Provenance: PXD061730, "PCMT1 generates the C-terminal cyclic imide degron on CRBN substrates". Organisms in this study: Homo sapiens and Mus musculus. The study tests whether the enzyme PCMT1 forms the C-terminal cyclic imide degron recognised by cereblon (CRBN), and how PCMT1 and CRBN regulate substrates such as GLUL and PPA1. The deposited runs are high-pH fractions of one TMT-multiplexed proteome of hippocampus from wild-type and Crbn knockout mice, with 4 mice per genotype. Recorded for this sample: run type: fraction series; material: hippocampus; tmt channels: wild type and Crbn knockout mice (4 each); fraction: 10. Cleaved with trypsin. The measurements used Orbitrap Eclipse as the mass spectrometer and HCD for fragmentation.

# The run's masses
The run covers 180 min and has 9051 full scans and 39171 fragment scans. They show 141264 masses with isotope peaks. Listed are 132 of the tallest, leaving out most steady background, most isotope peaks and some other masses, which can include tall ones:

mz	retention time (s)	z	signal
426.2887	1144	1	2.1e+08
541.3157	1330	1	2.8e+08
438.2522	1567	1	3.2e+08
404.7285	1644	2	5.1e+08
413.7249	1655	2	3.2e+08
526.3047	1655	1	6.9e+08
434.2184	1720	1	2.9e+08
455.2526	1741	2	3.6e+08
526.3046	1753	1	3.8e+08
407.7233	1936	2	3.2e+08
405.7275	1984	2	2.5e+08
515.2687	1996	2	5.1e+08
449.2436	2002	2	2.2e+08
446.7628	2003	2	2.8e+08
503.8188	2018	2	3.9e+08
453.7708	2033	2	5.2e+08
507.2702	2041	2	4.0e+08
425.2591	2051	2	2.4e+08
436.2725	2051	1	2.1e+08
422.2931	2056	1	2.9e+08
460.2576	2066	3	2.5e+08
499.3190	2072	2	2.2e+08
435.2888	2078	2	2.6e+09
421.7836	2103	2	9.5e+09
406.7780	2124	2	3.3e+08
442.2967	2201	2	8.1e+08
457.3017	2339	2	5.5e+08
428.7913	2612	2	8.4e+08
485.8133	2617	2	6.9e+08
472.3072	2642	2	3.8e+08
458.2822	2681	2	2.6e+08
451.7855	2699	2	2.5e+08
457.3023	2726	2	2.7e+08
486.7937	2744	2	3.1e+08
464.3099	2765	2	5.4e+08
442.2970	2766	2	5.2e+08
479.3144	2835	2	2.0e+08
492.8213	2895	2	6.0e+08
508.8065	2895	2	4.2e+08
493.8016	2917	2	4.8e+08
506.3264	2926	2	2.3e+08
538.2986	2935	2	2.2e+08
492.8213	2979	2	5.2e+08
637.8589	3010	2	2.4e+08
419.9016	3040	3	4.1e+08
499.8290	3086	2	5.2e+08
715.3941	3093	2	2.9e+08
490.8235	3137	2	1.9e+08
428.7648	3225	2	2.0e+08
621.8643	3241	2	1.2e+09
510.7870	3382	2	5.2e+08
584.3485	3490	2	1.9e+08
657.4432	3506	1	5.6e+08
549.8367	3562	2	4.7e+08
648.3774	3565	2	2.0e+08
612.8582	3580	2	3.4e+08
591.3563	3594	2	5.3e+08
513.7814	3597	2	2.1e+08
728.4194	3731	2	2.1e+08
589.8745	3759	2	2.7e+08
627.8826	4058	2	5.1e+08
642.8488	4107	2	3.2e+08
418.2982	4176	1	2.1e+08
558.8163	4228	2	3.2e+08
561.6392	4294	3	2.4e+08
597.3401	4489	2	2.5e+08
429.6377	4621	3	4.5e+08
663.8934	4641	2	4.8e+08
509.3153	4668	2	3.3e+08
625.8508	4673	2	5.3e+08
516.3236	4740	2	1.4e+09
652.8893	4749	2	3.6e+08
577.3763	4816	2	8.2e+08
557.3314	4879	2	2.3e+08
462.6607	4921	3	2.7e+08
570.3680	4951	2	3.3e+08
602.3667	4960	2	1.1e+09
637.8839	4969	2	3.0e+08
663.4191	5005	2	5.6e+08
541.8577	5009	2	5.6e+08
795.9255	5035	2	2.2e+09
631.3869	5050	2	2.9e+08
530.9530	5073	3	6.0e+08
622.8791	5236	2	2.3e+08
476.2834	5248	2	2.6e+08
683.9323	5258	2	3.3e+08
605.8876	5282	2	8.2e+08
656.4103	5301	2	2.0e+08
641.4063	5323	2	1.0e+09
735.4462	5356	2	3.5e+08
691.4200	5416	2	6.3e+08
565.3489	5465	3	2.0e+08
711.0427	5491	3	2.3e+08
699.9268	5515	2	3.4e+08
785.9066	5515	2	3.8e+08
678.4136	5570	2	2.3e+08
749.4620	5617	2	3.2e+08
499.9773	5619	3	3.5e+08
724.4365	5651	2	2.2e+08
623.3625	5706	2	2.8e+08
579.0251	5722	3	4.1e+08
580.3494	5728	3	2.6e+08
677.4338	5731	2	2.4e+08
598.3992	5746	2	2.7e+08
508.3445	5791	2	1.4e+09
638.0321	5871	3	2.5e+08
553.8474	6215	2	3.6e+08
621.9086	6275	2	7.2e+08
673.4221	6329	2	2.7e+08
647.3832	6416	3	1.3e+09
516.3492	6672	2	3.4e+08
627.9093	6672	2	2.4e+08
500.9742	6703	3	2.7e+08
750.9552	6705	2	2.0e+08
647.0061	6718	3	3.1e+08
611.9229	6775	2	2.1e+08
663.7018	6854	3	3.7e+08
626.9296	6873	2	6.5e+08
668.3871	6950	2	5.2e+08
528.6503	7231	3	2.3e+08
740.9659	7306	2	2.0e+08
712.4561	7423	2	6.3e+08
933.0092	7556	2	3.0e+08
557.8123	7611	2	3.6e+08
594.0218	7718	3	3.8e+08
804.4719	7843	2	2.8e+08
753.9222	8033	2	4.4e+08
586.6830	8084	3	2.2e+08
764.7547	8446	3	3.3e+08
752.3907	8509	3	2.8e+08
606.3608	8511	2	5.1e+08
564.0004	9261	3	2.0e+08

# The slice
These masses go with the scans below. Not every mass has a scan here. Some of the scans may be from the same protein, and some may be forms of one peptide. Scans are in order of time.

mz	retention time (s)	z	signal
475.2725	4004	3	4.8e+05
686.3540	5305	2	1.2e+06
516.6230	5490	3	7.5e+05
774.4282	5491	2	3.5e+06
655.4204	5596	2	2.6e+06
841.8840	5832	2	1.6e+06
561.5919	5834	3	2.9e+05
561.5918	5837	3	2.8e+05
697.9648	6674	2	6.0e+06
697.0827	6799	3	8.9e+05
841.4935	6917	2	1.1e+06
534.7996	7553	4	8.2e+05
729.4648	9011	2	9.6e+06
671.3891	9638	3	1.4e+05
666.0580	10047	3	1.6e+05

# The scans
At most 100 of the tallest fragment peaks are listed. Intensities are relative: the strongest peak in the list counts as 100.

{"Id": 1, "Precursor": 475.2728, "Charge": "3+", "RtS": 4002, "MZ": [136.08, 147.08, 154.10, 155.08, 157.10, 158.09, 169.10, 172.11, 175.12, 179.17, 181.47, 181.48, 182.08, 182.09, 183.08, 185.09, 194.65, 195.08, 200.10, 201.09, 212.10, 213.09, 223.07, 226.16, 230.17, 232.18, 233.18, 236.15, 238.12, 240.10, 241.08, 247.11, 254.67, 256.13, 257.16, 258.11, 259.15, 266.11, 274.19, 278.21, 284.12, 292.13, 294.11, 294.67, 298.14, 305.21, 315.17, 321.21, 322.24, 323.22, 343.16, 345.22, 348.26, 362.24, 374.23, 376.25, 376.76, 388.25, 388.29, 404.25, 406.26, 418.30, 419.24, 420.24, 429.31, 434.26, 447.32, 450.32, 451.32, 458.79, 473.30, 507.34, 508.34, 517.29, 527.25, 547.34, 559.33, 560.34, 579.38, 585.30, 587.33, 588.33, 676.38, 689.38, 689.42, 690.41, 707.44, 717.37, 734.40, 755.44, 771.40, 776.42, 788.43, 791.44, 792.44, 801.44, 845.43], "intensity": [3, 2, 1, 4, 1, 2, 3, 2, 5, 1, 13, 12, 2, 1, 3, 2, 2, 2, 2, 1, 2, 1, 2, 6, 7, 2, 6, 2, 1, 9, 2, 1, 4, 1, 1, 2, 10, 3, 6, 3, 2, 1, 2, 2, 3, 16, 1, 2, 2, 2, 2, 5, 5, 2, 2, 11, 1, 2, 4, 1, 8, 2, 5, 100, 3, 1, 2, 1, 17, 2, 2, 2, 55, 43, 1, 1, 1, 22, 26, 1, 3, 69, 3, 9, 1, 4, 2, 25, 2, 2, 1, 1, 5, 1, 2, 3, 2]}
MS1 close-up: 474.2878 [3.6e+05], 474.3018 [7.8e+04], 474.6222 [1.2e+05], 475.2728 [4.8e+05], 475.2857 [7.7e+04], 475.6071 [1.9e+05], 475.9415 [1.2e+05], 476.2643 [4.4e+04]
Matches:
- [TMTpro]-DPAEQAGK[TMTpro], probability 99%
Source protein: Eukaryotic translation initiation factor 4 gamma 3 (Eif4g3, Q80XI3)
Fragment matches: b1 420.24; b3 588.33; y2 508.34; b2 517.29; y3 579.38; b4 717.37; a3 560.34; y1 451.32; cleaved tag 305.21; internal EQ-H2O 240.10; a4 689.38; y1++ 226.16; y4-NH3 690.41; y2++ 254.67; internal PA 169.10; internal AE-H2O 183.08; internal PAE 298.14; internal EQ 258.11; y4 707.44; internal QA 200.10; internal QA-CO 172.11; b5 845.43; internal AE 201.09; y4-H2O 689.42

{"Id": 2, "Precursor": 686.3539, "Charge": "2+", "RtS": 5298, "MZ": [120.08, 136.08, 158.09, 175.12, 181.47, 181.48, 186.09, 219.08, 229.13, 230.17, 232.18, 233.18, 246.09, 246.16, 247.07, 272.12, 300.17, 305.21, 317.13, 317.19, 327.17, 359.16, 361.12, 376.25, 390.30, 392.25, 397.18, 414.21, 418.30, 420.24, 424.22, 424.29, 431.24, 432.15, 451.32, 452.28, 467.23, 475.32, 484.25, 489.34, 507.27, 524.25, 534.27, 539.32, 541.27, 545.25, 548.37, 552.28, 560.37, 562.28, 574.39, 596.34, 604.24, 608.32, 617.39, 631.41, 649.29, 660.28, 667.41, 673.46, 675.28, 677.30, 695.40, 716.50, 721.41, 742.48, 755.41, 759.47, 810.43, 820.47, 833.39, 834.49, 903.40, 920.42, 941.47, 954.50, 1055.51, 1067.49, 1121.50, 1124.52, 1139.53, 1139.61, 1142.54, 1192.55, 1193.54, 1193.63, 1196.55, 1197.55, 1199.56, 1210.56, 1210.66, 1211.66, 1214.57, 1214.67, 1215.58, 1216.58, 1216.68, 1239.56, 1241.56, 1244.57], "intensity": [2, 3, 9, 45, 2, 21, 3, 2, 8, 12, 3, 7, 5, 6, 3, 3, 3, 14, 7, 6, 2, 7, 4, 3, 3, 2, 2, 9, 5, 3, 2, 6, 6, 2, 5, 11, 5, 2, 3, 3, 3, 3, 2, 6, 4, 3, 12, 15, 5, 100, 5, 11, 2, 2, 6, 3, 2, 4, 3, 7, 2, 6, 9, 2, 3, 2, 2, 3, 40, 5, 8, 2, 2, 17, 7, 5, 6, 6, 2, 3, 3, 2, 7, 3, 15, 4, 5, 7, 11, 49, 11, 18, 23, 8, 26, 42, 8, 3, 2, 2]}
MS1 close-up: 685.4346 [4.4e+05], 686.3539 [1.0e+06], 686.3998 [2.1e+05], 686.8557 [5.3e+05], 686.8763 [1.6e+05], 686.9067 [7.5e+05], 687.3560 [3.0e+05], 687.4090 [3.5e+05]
Matches:
- [TMTpro]-FSGVDMNAAR, probability 99%
Source protein: Probable E3 ubiquitin-protein ligase HERC4 (Herc4, Q6PAV2)
Fragment matches: y5 562.28; y1 175.12; b5 810.43; y9 920.42; cleaved tag 305.21; b1 452.28; b3 596.34; y1-NH3 158.09; b4 695.40; y4-NH3 414.21; y2-NH3 229.13; y8 833.39; b6 941.47; internal SGVD 359.16; internal MNA 317.13; y3 317.19; a1 424.29; y2 246.16; b7 1055.51; y6 677.30; b2 539.32; y4 431.24; internal DMN 361.12; y6-NH3 660.28; a4 667.41; y3-NH3 300.17; y5-NH3 545.25; internal GVD 272.12; internal DMNA 432.15; y9-NH3 903.40; imm F 120.08

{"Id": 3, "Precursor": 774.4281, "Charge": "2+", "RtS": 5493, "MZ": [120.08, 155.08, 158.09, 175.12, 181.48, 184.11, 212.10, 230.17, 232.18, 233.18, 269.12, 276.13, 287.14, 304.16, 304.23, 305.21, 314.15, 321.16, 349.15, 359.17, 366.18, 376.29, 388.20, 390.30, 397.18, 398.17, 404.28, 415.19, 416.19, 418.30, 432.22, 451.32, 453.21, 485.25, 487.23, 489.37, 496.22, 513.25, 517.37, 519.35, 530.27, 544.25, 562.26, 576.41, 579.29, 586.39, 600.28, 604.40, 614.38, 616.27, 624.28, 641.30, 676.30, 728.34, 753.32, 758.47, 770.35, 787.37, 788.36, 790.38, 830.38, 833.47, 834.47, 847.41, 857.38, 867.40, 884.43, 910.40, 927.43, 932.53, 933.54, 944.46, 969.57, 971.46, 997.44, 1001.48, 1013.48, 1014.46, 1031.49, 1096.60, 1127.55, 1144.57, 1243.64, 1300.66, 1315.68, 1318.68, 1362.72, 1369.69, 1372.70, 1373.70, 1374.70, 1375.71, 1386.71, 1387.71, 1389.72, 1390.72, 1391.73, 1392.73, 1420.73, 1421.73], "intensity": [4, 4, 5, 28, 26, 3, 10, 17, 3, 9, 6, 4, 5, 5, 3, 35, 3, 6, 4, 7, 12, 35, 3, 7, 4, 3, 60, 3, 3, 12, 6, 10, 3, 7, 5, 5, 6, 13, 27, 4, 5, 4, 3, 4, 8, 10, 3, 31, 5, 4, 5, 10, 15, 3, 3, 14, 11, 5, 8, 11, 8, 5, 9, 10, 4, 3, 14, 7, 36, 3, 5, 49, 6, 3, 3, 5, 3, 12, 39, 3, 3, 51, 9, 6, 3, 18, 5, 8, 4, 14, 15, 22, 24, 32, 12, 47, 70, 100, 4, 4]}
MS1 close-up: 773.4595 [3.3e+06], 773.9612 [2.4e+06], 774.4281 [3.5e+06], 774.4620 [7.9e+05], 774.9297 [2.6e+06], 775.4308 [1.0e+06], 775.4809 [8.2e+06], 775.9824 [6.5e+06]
Matches:
- [TMTpro]-VISPGPNFQER, probability 99%
Source protein: Palmdelphin (Palmd, Q9JHU2)
Fragment matches: b1 404.28; y10 1144.57; y8 944.46; y9 1031.49; y8-NH3 927.43; a1 376.29; cleaved tag 305.21; b3 604.40; y1 175.12; b2 517.37; y5-NH3 676.30; b5 758.47; internal PGPNF 513.25; internal PGPN 366.18; y9-NH3 1014.46; y6 790.38; b3-H2O 586.39; internal PGPNFQ 641.30; y7 847.41; y4 579.29; y7-NH3 830.38; internal PNF 359.17; y3 432.22; internal GPN 269.12; b7 969.57; internal PNFQ 487.23; y2 304.16; a2 489.37; y2-NH3 287.14; y1-NH3 158.09; internal PNFQE 616.27; imm F 120.08; a3 576.41; y10-NH3 1127.55; y9-H2O 1013.48; y4-NH3 562.26; internal GPNF 416.19; y3-NH3 415.19

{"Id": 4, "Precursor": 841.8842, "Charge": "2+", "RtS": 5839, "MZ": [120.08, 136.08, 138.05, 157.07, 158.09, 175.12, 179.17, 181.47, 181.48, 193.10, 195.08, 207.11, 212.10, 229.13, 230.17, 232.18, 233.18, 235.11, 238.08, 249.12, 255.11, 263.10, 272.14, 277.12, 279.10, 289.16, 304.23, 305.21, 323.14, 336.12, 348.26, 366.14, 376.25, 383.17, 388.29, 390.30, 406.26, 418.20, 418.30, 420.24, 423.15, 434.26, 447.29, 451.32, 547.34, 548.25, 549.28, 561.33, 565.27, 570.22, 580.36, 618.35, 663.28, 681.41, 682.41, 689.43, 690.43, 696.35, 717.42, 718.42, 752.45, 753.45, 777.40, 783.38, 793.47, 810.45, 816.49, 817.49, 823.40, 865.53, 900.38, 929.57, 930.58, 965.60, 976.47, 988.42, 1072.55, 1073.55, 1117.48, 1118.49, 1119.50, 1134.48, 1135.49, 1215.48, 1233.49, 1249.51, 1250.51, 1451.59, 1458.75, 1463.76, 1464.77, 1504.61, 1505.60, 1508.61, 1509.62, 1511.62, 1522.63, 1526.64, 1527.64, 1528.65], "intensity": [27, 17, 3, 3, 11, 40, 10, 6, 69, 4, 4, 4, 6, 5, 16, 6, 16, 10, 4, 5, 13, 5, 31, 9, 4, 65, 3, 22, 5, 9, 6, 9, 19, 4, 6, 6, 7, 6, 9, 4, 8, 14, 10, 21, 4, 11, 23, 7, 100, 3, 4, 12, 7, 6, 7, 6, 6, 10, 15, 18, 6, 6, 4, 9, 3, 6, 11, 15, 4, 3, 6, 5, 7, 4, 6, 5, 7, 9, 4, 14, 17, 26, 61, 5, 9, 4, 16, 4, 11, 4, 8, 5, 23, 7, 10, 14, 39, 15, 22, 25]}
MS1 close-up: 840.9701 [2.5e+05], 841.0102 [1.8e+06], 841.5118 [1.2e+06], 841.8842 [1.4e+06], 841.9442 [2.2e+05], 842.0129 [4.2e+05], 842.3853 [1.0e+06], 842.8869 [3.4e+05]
Matches:
- [TMTpro]-EDFSGYDFENR, probability 99%
Source protein: Tetratricopeptide repeat protein 39C (Ttc39c, Q8VE09)
Fragment matches: y4 565.27; y2 289.16; y1 175.12; y2-NH3 272.14; imm F 120.08; y9 1134.48; b2 549.28; cleaved tag 305.21; imm Y 136.08; b7 13C 1119.50; b1 434.26; b7 1118.49; y1-NH3 158.09; y4-NH3 548.25; b3 696.35; internal GYD 336.12; b4 783.38; internal SGYD 423.15; a1 406.26; y5-NH3 663.28; y7 900.38; y3 418.20; y10 1249.51

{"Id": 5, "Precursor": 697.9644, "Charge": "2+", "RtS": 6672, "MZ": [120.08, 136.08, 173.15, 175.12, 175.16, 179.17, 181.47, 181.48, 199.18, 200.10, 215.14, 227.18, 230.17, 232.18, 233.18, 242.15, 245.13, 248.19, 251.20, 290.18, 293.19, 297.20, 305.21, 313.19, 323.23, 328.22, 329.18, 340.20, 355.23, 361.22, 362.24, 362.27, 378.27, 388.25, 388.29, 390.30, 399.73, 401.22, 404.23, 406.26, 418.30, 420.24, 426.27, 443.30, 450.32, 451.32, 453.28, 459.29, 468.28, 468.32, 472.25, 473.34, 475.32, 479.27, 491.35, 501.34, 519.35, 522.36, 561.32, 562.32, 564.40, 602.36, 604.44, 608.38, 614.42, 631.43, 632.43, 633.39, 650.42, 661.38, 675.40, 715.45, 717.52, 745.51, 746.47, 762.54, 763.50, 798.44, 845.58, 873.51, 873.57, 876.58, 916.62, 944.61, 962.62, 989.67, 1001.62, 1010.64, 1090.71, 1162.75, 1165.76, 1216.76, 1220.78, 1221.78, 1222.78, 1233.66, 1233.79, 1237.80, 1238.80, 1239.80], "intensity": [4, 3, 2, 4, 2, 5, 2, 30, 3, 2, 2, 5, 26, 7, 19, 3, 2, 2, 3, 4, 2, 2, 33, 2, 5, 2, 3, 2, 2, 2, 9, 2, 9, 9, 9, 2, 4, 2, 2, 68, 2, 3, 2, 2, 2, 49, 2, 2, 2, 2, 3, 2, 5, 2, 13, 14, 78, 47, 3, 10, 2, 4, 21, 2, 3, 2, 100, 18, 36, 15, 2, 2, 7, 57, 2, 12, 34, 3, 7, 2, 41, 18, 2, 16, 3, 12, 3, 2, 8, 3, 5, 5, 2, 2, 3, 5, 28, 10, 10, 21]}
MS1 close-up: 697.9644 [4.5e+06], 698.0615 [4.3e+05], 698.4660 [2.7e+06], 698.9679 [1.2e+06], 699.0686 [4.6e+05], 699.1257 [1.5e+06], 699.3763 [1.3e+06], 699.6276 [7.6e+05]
Matches:
- [TMTpro]-TLLLQAK[TMTpro], probability 99%
Source protein: Tetratricopeptide repeat protein 39C (Ttc39c, Q8VE09)
Fragment matches: b3 632.43; b2 519.35; b1 406.26; b4 745.51; y1 451.32; y2 522.36; b5 873.57; y3 650.42; y4 763.50; cleaved tag 305.21; a3 604.44; y3-NH3 633.39; y5 876.58; b6 944.61; b2-H2O 501.34; a2 491.35; y6 989.67; a1 378.27; a4 717.52; a5 845.58; internal LL 227.18; b3-H2O 614.42; internal LL-CO 199.18; internal LQ 242.15; internal LLQ 355.23; internal LLQA 426.27; internal LQA 313.19; internal QA 200.10; y4-NH3 746.47; a6 916.62; internal LLLQ 468.32

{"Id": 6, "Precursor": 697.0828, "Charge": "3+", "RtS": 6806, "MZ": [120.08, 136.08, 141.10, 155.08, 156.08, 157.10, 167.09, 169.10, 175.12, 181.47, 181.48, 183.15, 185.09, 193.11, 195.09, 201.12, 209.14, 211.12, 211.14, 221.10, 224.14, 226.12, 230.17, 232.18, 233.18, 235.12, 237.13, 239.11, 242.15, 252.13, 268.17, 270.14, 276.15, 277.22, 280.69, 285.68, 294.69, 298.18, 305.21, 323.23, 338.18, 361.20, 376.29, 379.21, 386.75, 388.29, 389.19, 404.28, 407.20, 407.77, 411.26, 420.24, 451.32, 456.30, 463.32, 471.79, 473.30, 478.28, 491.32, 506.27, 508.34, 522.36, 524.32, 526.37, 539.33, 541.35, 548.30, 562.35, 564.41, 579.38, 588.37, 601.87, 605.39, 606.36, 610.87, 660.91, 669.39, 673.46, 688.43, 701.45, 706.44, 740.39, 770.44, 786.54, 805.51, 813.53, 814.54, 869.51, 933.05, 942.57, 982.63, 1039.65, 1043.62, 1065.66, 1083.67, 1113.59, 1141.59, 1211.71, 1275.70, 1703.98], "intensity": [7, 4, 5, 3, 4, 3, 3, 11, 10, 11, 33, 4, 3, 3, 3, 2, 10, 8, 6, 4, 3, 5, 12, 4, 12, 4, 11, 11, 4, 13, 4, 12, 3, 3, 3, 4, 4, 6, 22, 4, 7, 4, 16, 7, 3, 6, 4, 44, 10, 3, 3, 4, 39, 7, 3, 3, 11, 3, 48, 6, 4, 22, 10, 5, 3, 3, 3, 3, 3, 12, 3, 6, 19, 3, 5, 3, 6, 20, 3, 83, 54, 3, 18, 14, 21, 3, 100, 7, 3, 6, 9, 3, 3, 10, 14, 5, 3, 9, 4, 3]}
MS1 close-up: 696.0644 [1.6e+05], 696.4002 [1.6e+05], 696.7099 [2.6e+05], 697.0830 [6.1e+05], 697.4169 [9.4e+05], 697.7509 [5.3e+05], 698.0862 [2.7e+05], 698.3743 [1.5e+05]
Matches:
- [TMTpro]-VSPLLPATHVTM[Oxidation]AK[TMTpro], probability 99%
Source protein: Isoleucine--tRNA ligase, mitochondrial (Iars2, Q8BIJ6)
Fragment matches: b5 814.54; b4 701.45; y4-CH4SO 706.44; b2 491.32; b1 404.28; y1 451.32; y2 522.36; cleaved tag 305.21; y5-CH4SO 805.51; a4 673.46; y3-CH4SO 605.39; y4 770.44; a1 376.29; a5 786.54; b8 1083.67; internal PAT-H2O 252.13; internal PAT 270.14; internal PA 169.10; b2-H2O 473.30; internal TH 239.11; internal HV 237.13; internal HV-CO 209.14; b8-H2O 1065.66; internal PATH 407.20; b7 982.63; y9-CH4SO 1211.71; internal TH-CO 211.12; y5 869.51; internal THV 338.18; internal SPL 298.18; internal PL 211.14; y6-CH4SO 942.57; internal PATHV 506.27; y3 669.39; b9-H2O++ 601.87; internal PA-CO 141.10; b9++ 610.87; internal PL-CO 183.15; y9 1275.70; internal TH-H2O 221.10; y7-CH4SO 1043.62; b3 588.37; internal SPLL 411.26; internal SP 185.09; a2 463.32; internal SP-CO 157.10; internal VT 201.12

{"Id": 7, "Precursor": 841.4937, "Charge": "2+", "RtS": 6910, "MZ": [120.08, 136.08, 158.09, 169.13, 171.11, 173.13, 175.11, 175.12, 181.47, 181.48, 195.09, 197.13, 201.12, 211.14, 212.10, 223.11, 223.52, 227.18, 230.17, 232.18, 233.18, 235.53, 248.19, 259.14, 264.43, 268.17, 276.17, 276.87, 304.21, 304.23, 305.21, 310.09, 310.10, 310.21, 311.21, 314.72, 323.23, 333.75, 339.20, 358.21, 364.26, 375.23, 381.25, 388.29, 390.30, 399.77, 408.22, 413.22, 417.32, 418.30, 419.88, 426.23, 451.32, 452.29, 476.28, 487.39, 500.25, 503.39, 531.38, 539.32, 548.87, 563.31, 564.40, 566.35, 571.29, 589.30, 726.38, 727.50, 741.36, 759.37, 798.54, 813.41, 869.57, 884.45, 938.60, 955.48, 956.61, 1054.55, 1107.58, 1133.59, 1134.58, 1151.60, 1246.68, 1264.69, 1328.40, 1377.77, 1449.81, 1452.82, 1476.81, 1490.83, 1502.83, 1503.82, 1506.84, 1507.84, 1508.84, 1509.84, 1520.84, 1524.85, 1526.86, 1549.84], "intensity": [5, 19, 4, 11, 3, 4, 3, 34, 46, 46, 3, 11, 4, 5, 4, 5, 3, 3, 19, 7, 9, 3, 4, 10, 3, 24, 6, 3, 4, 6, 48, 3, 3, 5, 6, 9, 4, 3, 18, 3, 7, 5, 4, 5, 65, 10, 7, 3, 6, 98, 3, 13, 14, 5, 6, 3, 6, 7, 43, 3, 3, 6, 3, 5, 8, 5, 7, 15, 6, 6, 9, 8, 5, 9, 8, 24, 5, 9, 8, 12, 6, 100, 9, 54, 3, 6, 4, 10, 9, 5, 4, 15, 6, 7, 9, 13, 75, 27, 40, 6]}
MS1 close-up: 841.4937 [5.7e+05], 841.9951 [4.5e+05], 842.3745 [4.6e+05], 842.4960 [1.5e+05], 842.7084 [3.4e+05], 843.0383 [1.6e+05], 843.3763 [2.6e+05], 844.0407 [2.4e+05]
Matches:
- [TMTpro]-ILPVAASYSTVTR, probability 99%
Source protein: Gamma-tubulin complex component 2 (Tubgcp2, Q921G8)
Fragment matches: y11 1151.60; b1 418.30; a1 390.30; y12 1264.69; cleaved tag 305.21; b2 531.38; y1 175.12; y9 955.48; internal PVA 268.17; imm Y 136.08; internal PVAA 339.20; b4 727.50; internal PVAAS 426.23; y11-H2O 1133.59; internal PV 197.13; internal PV-CO 169.13; y2-NH3 259.14; b5 798.54; y8 884.45; y10 1054.55; y12-H2O 1246.68; b7-H2O 938.60; y7 813.41; a2 503.39; y6 726.38; y2 276.17; y4 476.28; y5 563.31; y11-NH3 1134.58; y3 375.23; internal PVAASY 589.30; internal LPV 310.21; b7 956.61; internal LP 211.14; b6 869.57; internal TV 201.12; y1-NH3 158.09; internal TV-CO 173.13; internal LPVA 381.25; y3-NH3 358.21; internal VA 171.11

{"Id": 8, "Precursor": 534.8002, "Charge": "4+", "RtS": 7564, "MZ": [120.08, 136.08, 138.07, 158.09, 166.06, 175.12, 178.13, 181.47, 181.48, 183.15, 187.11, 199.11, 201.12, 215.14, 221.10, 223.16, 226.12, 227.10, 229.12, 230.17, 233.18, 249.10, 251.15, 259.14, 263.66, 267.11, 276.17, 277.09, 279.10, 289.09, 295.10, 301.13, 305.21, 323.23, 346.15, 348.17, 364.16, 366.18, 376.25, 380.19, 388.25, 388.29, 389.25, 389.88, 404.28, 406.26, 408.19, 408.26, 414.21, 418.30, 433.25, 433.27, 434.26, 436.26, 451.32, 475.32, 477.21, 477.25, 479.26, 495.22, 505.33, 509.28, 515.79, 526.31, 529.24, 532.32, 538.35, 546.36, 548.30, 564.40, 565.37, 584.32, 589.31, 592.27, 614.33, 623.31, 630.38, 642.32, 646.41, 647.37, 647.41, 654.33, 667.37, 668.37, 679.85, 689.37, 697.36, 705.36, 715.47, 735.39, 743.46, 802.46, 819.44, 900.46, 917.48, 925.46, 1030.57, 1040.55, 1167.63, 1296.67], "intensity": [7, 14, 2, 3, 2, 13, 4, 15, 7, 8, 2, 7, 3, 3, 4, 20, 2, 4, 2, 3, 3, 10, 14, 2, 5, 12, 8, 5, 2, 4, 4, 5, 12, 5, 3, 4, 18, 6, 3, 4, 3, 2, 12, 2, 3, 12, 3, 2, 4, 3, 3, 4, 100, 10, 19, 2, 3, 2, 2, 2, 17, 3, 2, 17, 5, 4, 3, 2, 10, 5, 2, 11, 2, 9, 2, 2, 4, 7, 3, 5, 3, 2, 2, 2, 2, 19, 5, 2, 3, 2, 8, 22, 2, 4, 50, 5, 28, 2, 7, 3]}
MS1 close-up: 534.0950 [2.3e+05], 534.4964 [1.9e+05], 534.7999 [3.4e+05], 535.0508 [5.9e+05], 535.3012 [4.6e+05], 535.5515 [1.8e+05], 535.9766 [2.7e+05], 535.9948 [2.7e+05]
Matches:
- [TMTpro]-EVPIPEHIDIYHLTR, probability 99%
Source protein: ATP-binding cassette sub-family F member 2 (Abcf2, Q99LE6)
Fragment matches: b1 434.26; y7 917.48; y8 1030.57; y6 802.46; internal HI-CO 223.16; y5 689.37; internal PEH 364.16; a2 505.33; y4 526.31; internal HI 251.15; imm Y 136.08; y1 175.12; y3 389.25; cleaved tag 305.21; internal EH 267.11; a1 406.26; y9++ 584.32; internal EH-H2O 249.10; internal PEHID 592.27; b4 743.46; y2 276.17; internal PE-CO 199.11; y9 1167.63; internal HID 366.18; y4++ 263.66; y11++ 697.36; internal YH 301.13; internal DIYH 529.24; b3 630.38; internal PE 227.10; internal IYH 414.21; y7-NH3 900.46; internal EHI 380.19; a4 715.47; internal ID-CO 201.12; y4-NH3 509.28; internal PEH-H2O 346.15; y10 1296.67; internal LT 215.14; y1-NH3 158.09; internal EHID 495.22; internal PEHIDI 705.36; y9+++ 389.88; internal IPEH 477.25; y8++ 515.79; internal HIDI 479.26; internal ID 229.12; y2-NH3 259.14

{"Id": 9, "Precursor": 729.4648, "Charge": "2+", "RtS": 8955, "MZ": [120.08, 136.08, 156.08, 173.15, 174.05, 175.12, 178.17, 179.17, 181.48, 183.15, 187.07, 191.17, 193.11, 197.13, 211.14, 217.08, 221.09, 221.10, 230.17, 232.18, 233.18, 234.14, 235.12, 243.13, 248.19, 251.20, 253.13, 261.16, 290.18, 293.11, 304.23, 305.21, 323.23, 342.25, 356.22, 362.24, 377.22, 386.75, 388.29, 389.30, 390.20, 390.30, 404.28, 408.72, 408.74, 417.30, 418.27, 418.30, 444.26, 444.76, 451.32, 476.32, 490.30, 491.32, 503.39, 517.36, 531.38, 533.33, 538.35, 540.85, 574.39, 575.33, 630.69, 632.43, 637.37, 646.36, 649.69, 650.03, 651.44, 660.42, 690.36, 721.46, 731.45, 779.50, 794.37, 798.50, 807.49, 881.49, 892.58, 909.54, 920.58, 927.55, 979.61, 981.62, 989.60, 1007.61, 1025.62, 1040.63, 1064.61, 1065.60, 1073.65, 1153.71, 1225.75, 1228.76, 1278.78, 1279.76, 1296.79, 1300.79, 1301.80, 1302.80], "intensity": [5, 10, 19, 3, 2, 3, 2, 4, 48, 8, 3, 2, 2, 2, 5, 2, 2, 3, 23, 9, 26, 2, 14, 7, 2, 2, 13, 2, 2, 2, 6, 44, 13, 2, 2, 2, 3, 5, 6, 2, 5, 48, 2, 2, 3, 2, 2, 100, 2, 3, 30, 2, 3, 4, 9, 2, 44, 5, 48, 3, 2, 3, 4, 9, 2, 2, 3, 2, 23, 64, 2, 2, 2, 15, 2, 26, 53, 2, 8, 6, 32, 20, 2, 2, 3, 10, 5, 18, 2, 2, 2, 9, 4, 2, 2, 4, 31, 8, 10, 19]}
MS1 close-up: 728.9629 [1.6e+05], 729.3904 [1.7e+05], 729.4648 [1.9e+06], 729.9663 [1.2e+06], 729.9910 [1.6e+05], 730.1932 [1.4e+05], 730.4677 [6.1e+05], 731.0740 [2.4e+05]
Matches:
- [TMTpro]-LIEFLSK[TMTpro], probability 65%
- [TMTpro]-ILEFLSK[TMTpro], probability 30%
Source protein: Calcium-binding protein 39 (Cab39, Q06138) (or a close relative)
Fragment matches (top candidate): b1 418.30; b3 660.42; b4 807.49; y2 538.35; a1 390.30; b2 531.38; cleaved tag 305.21; b5 920.58; y1 451.32; y4 798.50; y3 651.44; y5 927.55; y6 1040.63; a4 779.50; b6 1007.61; a2 503.39; a3 632.43; a5 892.58; internal IE 243.13; y5-H2O 909.54; internal IEF 390.20; imm F 120.08; b6-H2O 989.60; internal FL 261.16; a6 979.61

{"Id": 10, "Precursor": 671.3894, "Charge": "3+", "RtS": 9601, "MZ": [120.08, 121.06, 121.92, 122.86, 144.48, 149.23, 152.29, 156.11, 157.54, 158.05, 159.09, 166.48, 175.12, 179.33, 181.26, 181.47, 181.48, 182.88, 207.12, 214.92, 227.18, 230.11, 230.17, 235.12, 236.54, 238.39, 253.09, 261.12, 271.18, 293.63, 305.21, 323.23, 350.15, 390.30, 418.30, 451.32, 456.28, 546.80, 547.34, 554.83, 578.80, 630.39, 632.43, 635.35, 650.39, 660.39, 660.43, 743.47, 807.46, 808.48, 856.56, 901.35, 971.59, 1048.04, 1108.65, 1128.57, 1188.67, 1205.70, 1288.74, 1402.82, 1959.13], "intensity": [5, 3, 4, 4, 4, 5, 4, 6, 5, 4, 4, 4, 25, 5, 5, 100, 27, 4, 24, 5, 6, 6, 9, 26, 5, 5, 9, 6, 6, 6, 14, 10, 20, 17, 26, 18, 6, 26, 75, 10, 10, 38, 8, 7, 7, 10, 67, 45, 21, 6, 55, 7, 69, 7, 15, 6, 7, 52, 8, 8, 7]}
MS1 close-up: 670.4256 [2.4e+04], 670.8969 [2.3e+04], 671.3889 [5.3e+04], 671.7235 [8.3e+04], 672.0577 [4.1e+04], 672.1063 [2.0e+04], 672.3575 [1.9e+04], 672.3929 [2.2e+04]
Matches:
- [TMTpro]-IELM[Oxidation]PHDLITQLLR, probability 99%
Source protein: Gamma-tubulin complex component 2 (Tubgcp2, Q921G8)
Fragment matches: b2 547.34; y8 971.59; b3 660.43; y7 856.56; y10 1205.70; b4-CH4SO 743.47; y5 630.39; b1 418.30; internal PH 235.12; y1 175.12; internal PH-CO 207.12; b4 807.46; internal PHD 350.15; a1 390.30; y9 1108.65; cleaved tag 305.21; b7++ 578.80; y9++ 554.83; internal HD 253.09; y11-CH4SO 1288.74; a3 632.43; b8++ 635.35; y10-NH3 1188.67; internal LITQ 456.28; internal LI 227.18; internal TQ 230.11; y2-NH3 271.18

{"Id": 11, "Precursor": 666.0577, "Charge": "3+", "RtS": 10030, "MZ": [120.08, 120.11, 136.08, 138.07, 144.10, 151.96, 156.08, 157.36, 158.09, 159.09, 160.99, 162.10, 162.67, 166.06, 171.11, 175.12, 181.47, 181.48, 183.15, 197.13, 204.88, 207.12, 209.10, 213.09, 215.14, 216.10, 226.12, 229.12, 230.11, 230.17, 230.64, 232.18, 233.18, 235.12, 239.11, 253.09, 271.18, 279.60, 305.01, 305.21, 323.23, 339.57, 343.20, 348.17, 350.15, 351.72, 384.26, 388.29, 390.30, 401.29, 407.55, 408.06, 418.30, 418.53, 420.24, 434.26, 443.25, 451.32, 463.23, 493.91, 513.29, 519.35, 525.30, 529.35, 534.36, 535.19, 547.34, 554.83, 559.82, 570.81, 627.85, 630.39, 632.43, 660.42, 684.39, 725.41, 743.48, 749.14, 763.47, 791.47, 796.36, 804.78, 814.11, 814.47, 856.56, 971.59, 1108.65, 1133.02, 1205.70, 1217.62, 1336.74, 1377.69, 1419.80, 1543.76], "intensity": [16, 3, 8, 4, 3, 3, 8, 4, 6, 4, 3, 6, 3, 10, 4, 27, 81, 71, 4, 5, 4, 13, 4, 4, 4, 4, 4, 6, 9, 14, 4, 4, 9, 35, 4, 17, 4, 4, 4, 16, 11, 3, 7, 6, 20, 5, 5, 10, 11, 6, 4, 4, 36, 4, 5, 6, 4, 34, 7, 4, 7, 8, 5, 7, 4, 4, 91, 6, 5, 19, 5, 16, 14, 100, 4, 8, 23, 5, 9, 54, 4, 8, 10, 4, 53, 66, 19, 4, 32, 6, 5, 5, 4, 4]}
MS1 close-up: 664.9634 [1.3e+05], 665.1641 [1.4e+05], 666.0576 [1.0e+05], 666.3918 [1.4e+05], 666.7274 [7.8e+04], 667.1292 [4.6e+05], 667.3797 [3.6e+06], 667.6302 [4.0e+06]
Relative to scan 10, the neutral mass is about 16.00 Da lighter. Shared peaks include scan 10's b3, y1, y5, y7, y8, y9, y9++ and y10. Moved by the same mass, divided by the ion's charge: that scan's b4 to 791.47, b7++ to 570.81.
Matches:
- [TMTpro]-IELMPHDLITQLLR, probability 99%
Source protein: Gamma-tubulin complex component 2 (Tubgcp2, Q921G8)
Fragment matches: b3 660.42; b2 547.34; y8 971.59; b4 791.47; y7 856.56; b1 418.30; internal PH 235.12; y10 1205.70; y1 175.12; y6 743.48; internal PHD 350.15; b7++ 570.81; y9 1108.65; internal HD 253.09; y5 630.39; cleaved tag 305.21; a3 632.43; internal PH-CO 207.12; a1 390.30; internal TQ 230.11; a4 763.47; a2 519.35; y12++ 725.41; y4 529.35; internal ITQ 343.20; internal PHDL 463.23; b6++ 513.29; y1-NH3 158.09; internal DL 229.12; y3 401.29; y9++ 554.83; internal IT-H2O 197.13; y11 1336.74; y3-NH3 384.26; y2-NH3 271.18; internal DLIT 443.25; internal IT 215.14

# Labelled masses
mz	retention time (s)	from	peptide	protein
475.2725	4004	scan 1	[TMTpro]-DPAEQAGK[TMTpro]	Eif4g3
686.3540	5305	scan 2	[TMTpro]-FSGVDMNAAR	Herc4
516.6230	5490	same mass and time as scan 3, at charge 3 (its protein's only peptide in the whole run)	[TMTpro]-VISPGPNFQER	Palmd (rests on one peptide)
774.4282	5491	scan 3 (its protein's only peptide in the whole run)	[TMTpro]-VISPGPNFQER	Palmd (rests on one peptide)
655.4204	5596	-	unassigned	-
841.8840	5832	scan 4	[TMTpro]-EDFSGYDFENR	Ttc39c
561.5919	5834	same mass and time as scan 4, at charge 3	[TMTpro]-EDFSGYDFENR	Ttc39c
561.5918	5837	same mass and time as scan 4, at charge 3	[TMTpro]-EDFSGYDFENR	Ttc39c
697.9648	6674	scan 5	[TMTpro]-TLLLQAK[TMTpro]	Ttc39c
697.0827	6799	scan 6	[TMTpro]-VSPLLPATHVTM[Oxidation]AK[TMTpro]	Iars2
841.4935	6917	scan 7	[TMTpro]-ILPVAASYSTVTR	Tubgcp2
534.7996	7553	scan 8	[TMTpro]-EVPIPEHIDIYHLTR	Abcf2
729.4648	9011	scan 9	[TMTpro]-LIEFLSK[TMTpro] (I or L uncertain)	Cab39 (or a close relative)
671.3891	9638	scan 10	[TMTpro]-IELM[Oxidation]PHDLITQLLR	Tubgcp2
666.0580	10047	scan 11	[TMTpro]-IELMPHDLITQLLR	Tubgcp2

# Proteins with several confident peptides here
- Scans 4 and 5: 2 peptides of Tetratricopeptide repeat protein 39C (Ttc39c, Q8VE09). These scans cover residues 545-562 of its 580 residues.
- Scans 7, 10 and 11: 2 peptides of Gamma-tubulin complex component 2 (Tubgcp2, Q921G8). These scans cover residues 263-275 and 575-588 of its 905 residues.